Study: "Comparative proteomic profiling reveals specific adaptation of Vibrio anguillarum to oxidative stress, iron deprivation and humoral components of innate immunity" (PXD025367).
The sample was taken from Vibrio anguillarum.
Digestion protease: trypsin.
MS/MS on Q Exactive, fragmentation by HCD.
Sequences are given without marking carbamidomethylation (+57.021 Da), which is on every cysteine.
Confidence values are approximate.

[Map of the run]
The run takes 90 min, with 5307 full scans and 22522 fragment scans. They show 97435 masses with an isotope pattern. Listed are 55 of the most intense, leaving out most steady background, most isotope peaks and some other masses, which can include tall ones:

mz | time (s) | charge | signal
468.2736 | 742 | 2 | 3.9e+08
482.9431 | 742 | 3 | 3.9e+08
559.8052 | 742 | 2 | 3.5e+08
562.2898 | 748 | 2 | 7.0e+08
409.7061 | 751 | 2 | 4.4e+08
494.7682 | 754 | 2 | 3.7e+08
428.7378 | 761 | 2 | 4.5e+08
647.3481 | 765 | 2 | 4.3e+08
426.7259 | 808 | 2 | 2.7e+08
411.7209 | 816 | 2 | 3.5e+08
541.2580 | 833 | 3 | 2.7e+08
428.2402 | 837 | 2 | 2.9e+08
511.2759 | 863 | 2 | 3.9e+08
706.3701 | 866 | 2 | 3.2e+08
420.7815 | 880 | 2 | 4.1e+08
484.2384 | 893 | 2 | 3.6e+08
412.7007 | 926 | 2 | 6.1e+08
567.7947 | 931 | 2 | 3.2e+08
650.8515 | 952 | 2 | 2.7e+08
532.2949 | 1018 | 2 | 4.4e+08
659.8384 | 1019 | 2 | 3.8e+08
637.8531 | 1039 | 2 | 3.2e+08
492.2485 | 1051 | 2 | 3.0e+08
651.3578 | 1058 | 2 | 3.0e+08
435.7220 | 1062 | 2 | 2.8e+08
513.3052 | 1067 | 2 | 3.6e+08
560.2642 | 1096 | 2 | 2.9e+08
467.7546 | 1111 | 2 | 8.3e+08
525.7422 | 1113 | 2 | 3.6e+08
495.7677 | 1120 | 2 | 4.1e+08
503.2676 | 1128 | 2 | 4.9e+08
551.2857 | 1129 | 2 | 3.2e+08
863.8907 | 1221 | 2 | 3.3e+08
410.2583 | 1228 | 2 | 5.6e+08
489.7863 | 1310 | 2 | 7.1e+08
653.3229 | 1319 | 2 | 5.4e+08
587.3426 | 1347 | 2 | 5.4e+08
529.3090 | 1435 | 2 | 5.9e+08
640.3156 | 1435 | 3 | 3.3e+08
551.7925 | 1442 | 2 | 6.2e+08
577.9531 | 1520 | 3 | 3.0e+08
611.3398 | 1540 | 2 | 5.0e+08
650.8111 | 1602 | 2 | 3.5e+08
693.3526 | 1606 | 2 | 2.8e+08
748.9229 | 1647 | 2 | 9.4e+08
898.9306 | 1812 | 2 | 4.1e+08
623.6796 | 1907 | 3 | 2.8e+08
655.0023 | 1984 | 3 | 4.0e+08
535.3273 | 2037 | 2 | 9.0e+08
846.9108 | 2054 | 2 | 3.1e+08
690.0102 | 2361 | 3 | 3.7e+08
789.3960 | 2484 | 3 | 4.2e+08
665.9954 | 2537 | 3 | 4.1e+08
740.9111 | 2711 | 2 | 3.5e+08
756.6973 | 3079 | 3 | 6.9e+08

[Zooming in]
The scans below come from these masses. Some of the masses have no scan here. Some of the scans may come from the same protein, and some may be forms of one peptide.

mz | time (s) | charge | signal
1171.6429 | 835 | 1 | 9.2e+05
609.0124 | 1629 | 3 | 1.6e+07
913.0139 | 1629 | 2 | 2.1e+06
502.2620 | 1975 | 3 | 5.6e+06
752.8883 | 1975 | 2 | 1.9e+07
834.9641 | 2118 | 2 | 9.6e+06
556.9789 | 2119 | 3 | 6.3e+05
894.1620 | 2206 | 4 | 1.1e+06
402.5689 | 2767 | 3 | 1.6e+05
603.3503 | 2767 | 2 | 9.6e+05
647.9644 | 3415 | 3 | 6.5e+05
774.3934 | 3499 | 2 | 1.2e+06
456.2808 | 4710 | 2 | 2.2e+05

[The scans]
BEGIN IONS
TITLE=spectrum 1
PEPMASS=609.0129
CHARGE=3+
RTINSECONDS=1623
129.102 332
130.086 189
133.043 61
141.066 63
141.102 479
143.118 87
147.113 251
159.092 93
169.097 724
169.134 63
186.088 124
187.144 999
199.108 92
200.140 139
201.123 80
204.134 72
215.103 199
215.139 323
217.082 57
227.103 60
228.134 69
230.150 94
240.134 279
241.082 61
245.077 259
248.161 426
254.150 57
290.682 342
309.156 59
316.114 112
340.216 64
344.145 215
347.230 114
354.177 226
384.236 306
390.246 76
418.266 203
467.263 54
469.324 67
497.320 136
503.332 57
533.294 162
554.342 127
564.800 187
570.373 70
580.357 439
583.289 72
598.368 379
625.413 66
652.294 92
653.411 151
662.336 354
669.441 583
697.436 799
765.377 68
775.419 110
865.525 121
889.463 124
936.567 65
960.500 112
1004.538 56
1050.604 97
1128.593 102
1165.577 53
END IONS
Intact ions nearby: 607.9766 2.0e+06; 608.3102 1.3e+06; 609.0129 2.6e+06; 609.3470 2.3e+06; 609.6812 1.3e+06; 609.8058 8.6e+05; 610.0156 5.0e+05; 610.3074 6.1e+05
Rank 1: RLNITVPAANIEDAVTK
Conf.: 0.99
Peak labels: 129.102 y1-H2O; 130.086 y1-NH3; 141.102 int. PA-CO; 147.113 y1; 169.097 int. PA; 186.088 int. AN; 187.144 int. IT-CO; 200.140 int. LN-CO; 201.123 y4-NH3(2+); 215.139 int. IT; 217.082 int. ED-CO; 228.134 int. LN; 230.150 y2-H2O; 240.134 int. PAA; 245.077 int. ED; 248.161 y2; 290.682 b5-H2O(2+); 316.114 int. EDA; 340.216 b6-H2O(2+); 347.230 y3; 354.177 int. PAAN; 384.236 b3; 418.266 y4; 467.263 int. PAANI; 469.324 a4; 497.320 b4; 533.294 y5; 564.800 y11(2+); 570.373 a5; 580.357 b5-H2O; 598.368 b5; 662.336 y6; 669.441 a6; 697.436 b6; 775.419 y7; 865.525 b8; 889.463 y8; 936.567 b9; 960.500 y9; 1050.604 b10; 1128.593 y11

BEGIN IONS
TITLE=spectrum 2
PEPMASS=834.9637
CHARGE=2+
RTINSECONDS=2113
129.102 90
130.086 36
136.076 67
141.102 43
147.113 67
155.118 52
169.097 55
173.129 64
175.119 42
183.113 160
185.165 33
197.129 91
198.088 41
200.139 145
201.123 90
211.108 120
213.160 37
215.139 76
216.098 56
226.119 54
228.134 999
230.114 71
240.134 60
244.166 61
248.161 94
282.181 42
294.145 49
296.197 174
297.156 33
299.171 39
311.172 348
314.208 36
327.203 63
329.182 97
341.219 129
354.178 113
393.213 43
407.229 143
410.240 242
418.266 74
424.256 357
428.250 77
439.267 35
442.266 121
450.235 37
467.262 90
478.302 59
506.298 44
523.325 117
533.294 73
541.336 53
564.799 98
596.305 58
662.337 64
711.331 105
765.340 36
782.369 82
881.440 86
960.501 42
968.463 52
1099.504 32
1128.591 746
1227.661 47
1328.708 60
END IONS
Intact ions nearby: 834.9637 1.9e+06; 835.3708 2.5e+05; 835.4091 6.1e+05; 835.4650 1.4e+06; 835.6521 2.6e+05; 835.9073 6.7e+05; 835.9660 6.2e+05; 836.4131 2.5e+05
Against scan 1, the neutral mass is about 156.10 Da lighter. Recurring here: scan 1's y1, y2, y4, y5, y6, y9, y11 and y11(2+). Shifted by that mass: that scan's b3 to 228.134 (b2 here), b4 to 341.219 (b3 here), b5 to 442.266 (b4 here), b6 to 541.336 (b5 here).
Rank 1: LNITVPAANIEDAVTK
Conf.: 0.99
Peak labels: 129.102 y1-H2O; 130.086 y1-NH3; 141.102 int. PA-CO; 147.113 y1; 169.097 int. PA; 173.129 int. TV-CO; 183.113 int. TV-H2O; 197.129 int. VP; 200.139 a2; 201.123 int. TV; 211.108 b2-NH3; 215.139 int. IT; 228.134 b2; 240.134 int. PAA; 248.161 y2; 296.197 int. ITV-H2O; 299.171 int. ANI; 311.172 int. NIT-H2O; 314.208 int. ITV; 329.182 int. NIT; 341.219 b3; 354.178 int. PAAN; 418.266 y4; 424.256 b4-H2O; 428.250 int. NITV; 442.266 b4; 467.262 int. PAANI; 523.325 b5-H2O; 533.294 y5; 541.336 b5; 564.799 y11(2+); 596.305 int. PAANIE; 662.337 y6; 960.501 y9; 1128.591 y11; 1227.661 y12; 1328.708 y13

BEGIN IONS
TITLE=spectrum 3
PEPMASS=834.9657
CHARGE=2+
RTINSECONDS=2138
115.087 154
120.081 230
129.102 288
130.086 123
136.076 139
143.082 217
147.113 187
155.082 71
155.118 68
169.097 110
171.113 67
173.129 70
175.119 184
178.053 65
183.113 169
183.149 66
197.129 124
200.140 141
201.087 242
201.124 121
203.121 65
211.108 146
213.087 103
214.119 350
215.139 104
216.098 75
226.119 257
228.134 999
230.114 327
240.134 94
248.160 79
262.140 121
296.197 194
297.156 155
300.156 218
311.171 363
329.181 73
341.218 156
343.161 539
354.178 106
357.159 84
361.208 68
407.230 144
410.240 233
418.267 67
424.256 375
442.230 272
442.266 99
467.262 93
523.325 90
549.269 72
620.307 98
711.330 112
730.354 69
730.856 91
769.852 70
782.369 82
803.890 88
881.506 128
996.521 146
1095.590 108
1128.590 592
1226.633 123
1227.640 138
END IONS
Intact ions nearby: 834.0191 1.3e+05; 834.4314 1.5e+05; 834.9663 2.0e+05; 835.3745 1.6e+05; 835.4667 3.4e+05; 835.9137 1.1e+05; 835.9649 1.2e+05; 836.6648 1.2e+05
The same precursor as scan 2 and at about the same time. Recurring here: that scan's b2, b3, b4, y1, y2, y4 and y11.
Rank 1: LNITVPAANIEDAVTK
Conf.: 0.90
Peak labels: 129.102 y1-H2O; 130.086 y1-NH3; 147.113 y1; 200.140 a2; 211.108 b2-NH3; 228.134 b2; 240.134 int. PAA; 248.160 y2; 311.171 int. NIT-H2O; 329.181 int. NIT; 341.218 b3; 354.178 int. PAAN; 418.267 y4; 424.256 b4-H2O; 442.266 b4; 467.262 int. PAANI; 523.325 b5-H2O; 1128.590 y11

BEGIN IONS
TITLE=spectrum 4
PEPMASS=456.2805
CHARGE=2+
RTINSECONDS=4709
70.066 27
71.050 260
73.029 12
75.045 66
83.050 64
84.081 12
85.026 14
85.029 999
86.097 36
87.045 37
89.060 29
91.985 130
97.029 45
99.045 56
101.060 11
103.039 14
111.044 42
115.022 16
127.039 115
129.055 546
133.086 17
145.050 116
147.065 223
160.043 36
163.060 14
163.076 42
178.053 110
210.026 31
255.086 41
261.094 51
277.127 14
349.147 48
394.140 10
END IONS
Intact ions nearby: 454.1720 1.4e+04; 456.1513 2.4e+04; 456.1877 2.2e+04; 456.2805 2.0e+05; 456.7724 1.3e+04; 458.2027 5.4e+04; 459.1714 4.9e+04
Rank 1: no reliable match

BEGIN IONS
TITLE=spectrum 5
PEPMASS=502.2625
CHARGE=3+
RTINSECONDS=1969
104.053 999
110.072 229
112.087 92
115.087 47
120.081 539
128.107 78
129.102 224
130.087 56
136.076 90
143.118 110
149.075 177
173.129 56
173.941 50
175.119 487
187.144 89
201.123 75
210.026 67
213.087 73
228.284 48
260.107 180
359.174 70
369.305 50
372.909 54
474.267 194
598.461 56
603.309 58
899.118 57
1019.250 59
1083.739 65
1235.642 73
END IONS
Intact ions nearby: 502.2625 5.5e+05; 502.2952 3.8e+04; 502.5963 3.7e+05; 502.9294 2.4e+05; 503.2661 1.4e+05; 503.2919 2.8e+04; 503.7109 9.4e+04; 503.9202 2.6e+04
Rank 1: MQVTVETLEGLER
Conf.: 0.90
Peak labels: 104.053 imm(M); 112.087 imm(R-NH3); 173.129 int. VT-CO; 175.119 y1; 201.123 int. VT; 260.107 b2; 359.174 b3; 474.267 y4; 603.309 y5

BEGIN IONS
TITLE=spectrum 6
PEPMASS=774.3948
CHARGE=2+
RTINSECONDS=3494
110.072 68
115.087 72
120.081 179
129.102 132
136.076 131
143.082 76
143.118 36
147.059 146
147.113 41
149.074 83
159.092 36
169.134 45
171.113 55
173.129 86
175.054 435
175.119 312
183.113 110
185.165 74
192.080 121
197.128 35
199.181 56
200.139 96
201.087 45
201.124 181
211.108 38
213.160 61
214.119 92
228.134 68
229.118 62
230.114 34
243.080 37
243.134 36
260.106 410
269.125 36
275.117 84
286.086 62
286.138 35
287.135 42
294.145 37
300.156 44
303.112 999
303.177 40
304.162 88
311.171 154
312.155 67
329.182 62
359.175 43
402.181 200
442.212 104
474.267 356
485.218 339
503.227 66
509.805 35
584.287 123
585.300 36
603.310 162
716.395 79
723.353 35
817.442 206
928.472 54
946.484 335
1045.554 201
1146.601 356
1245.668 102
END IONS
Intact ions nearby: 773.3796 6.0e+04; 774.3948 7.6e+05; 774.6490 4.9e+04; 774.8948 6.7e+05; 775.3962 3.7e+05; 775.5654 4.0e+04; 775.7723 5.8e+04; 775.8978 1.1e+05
Against scan 5, the neutral mass is about 43.01 Da heavier. Recurring here: scan 5's y1, y4 and y5. Moved by the same mass: that scan's b2 to 303.112, b3 to 402.181.
Rank 1: (+43.01)-MQVTVETLEGLER
Conf.: 0.90
Peak labels: 143.118 int. GL-CO; 147.059 a1; 171.113 int. GL; 173.129 int. VT-CO; 175.054 b1; 175.119 y1; 183.113 int. VT-H2O; 200.139 int. QV-CO; 201.124 int. VT; 211.108 int. VE-H2O; 228.134 int. QV; 229.118 int. VE; 243.134 int. LE; 275.117 a2; 286.086 b2-NH3; 287.135 y2-NH3; 300.156 int. LEG; 303.112 b2; 304.162 y2; 311.171 int. QVT-H2O; 329.182 int. QVT; 402.181 b3; 474.267 y4; 485.218 b4-H2O; 503.227 b4; 584.287 b5-H2O; 585.300 y5-H2O; 603.310 y5; 716.395 y6; 817.442 y7; 928.472 y8-H2O; 946.484 y8; 1045.554 y9; 1146.601 y10; 1245.668 y11

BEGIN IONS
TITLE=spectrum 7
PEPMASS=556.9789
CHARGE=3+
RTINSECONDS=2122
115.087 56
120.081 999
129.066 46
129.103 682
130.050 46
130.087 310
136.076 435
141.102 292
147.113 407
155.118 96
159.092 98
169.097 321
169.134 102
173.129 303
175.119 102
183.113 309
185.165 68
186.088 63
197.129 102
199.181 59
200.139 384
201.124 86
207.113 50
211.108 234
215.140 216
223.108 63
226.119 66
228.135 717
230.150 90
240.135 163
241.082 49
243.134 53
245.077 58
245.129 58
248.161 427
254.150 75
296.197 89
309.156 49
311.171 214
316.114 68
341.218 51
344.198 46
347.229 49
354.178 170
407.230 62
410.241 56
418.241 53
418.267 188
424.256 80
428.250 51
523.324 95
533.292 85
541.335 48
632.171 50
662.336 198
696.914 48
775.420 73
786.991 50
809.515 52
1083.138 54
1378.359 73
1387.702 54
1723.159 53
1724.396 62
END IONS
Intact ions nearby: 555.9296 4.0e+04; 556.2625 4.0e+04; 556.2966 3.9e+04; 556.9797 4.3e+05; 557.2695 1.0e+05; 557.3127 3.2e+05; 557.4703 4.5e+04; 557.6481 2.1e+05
Same neutral mass as scan 3, at another charge and at about the same time. Shared peaks include that scan's b2, b3, y1, y2 and y4.
Rank 1: LNITVPAANIEDAVTK
Conf.: 0.99
Peak labels: 129.103 y1-H2O; 130.087 y1-NH3; 147.113 y1; 200.139 a2; 201.124 y4-NH3(2+); 211.108 b2-NH3; 228.135 b2; 230.150 y2-H2O; 240.135 int. PAA; 248.161 y2; 316.114 int. EDA; 341.218 b3; 347.229 y3; 354.178 int. PAAN; 418.267 y4; 424.256 b4-H2O; 428.250 int. NITV; 523.324 b5-H2O; 533.292 y5; 541.335 b5; 662.336 y6; 775.420 y7

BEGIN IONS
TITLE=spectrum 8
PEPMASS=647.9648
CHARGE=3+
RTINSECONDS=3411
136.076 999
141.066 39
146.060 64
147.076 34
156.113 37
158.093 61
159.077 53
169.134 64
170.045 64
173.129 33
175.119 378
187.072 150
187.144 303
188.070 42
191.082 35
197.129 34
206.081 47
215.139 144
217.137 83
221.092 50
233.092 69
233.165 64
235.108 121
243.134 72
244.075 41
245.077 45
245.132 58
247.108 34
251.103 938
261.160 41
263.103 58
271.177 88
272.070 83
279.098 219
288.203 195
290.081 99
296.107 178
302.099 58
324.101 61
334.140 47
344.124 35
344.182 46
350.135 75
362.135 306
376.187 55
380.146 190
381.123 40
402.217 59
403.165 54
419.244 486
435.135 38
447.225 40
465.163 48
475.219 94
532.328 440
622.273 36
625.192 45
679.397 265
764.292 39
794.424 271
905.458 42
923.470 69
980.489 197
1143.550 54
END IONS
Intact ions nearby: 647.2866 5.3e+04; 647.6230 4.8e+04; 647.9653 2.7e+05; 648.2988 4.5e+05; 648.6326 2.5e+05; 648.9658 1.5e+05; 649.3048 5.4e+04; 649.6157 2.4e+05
Rank 1: unidentified

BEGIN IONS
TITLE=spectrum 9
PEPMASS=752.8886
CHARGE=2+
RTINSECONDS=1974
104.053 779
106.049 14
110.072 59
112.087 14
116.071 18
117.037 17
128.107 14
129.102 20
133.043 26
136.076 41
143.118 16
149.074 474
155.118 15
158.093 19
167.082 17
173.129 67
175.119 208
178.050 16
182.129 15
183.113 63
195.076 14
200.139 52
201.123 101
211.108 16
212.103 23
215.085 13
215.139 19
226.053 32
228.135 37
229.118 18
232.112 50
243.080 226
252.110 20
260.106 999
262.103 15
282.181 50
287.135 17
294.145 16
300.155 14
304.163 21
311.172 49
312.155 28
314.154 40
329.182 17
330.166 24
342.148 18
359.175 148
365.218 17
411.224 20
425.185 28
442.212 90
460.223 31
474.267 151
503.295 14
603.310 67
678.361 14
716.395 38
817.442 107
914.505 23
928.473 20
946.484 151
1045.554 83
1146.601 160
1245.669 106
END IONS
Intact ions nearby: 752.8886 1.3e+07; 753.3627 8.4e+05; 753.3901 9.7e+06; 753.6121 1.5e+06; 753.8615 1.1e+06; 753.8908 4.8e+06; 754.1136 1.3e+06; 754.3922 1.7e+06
Same neutral mass as scan 5, in a different charge state and at about the same time. Recurring here: that scan's b2, b3, y1, y4 and y5.
Rank 1: MQVTVETLEGLER
Conf.: 0.99
Peak labels: 104.053 imm(M); 112.087 imm(R-NH3); 158.093 y1-NH3; 173.129 int. VT-CO; 175.119 y1; 183.113 int. VT-H2O; 200.139 int. QV-CO; 201.123 int. VT; 211.108 int. VE-H2O; 215.139 int. TL; 228.135 int. QV; 229.118 int. VE; 232.112 a2; 243.080 b2-NH3; 260.106 b2; 287.135 y2-NH3; 300.155 int. LEG; 304.163 y2; 311.172 int. QVT-H2O; 312.155 int. TVE-H2O; 329.182 int. QVT; 330.166 int. TVE; 342.148 b3-NH3; 359.175 b3; 442.212 b4-H2O; 460.223 b4; 474.267 y4; 603.310 y5; 678.361 y12-H2O(2+); 716.395 y6; 817.442 y7; 928.473 y8-H2O; 946.484 y8; 1045.554 y9; 1146.601 y10; 1245.669 y11

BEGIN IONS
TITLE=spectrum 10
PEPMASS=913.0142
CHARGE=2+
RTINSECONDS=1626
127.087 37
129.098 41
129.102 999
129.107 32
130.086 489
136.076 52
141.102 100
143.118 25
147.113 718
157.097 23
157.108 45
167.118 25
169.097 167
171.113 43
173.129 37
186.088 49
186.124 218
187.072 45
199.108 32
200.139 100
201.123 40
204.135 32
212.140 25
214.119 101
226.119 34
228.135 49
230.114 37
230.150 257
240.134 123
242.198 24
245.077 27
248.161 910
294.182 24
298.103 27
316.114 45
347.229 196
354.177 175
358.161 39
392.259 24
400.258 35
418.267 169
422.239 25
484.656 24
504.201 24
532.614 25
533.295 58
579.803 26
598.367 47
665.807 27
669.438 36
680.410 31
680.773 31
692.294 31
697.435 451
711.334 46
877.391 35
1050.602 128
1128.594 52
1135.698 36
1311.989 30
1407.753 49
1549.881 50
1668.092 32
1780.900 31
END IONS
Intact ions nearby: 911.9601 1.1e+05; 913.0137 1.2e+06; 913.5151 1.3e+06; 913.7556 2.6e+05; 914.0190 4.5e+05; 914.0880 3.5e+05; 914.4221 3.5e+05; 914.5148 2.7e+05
The same neutral mass as scan 1, in a different charge state and at about the same time. Shared peaks include scan 1's b6, b10, y1, y2, y3, y4, y5 and y11.
Rank 1: RLNITVPAANIEDAVTK
Conf.: 0.99
Peak labels: 129.102 y1-H2O; 130.086 y1-NH3; 141.102 int. PA-CO; 143.118 int. AV-CO; 147.113 y1; 169.097 int. PA; 171.113 int. AV; 173.129 int. TV-CO; 186.088 int. AN; 187.072 int. DA; 200.139 int. LN-CO; 201.123 int. TV; 228.135 int. LN; 230.150 y2-H2O; 240.134 int. PAA; 242.198 a2; 245.077 int. ED; 248.161 y2; 298.103 int. EDA-H2O; 316.114 int. EDA; 347.229 y3; 354.177 int. PAAN; 358.161 int. IED; 400.258 y4-H2O; 418.267 y4; 533.295 y5; 598.367 b5; 669.438 a6; 680.410 b6-NH3; 697.435 b6; 1050.602 b10; 1128.594 y11; 1407.753 b13

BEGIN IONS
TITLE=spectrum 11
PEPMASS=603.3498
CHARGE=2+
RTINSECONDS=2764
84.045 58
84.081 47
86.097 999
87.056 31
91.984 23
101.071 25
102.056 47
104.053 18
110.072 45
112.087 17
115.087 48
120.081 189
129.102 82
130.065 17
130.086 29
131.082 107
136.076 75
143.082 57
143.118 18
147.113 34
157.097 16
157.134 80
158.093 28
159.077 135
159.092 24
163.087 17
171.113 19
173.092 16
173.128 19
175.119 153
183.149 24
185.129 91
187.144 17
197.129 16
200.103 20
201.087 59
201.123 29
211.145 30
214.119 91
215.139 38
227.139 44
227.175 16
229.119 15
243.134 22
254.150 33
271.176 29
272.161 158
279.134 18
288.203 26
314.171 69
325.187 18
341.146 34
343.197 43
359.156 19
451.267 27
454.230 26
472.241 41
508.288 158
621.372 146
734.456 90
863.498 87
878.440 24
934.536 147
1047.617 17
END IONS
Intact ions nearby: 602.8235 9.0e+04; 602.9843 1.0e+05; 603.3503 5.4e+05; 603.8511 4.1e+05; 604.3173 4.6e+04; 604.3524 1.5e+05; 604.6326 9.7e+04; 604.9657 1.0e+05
Rank 1: SAIAEIIGYLR
Conf.: 0.99
Peak labels: 84.045 imm(E-H2O); 86.097 imm(L/I); 102.056 imm(E); 112.087 imm(R-NH3); 131.082 a2; 136.076 imm(Y); 143.118 int. IG-CO; 157.134 int. AI-CO; 158.093 y1-NH3; 159.077 b2; 171.113 int. IG; 173.092 int. AE-CO; 175.119 y1; 185.129 int. AI; 201.087 int. AE; 215.139 int. EI-CO; 227.175 int. II; 243.134 int. EI; 254.150 b3-H2O; 271.176 y2-NH3; 272.161 b3; 288.203 y2; 314.171 int. IAE; 325.187 b4-H2O; 343.197 b4; 451.267 y3; 454.230 b5-H2O; 472.241 b5; 508.288 y4; 621.372 y5; 734.456 y6; 863.498 y7; 934.536 y8; 1047.617 y9

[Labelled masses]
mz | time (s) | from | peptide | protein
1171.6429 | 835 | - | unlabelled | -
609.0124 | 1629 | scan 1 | RLNITVPAANIEDAVTK | tig
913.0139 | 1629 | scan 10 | RLNITVPAANIEDAVTK | tig
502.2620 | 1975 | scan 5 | MQVTVETLEGLER | tig
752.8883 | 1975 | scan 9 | MQVTVETLEGLER | tig
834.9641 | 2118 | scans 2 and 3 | LNITVPAANIEDAVTK | tig
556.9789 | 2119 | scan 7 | LNITVPAANIEDAVTK | tig
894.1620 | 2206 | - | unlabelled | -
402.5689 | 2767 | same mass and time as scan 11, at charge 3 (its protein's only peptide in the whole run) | SAIAEIIGYLR | thyA (rests on one peptide)
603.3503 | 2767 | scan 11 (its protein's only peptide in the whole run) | SAIAEIIGYLR | thyA (rests on one peptide)
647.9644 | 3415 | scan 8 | unlabelled | -
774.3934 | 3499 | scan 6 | (+43.01)-MQVTVETLEGLER | tig
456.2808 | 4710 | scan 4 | unlabelled | -

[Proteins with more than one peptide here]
- Scans 1, 2, 3, 5, 6, 7, 9 and 10: 3 peptides of Trigger factor (tig, A0A191W2Z4). These scans cover residues 1-30 of its 433 residues.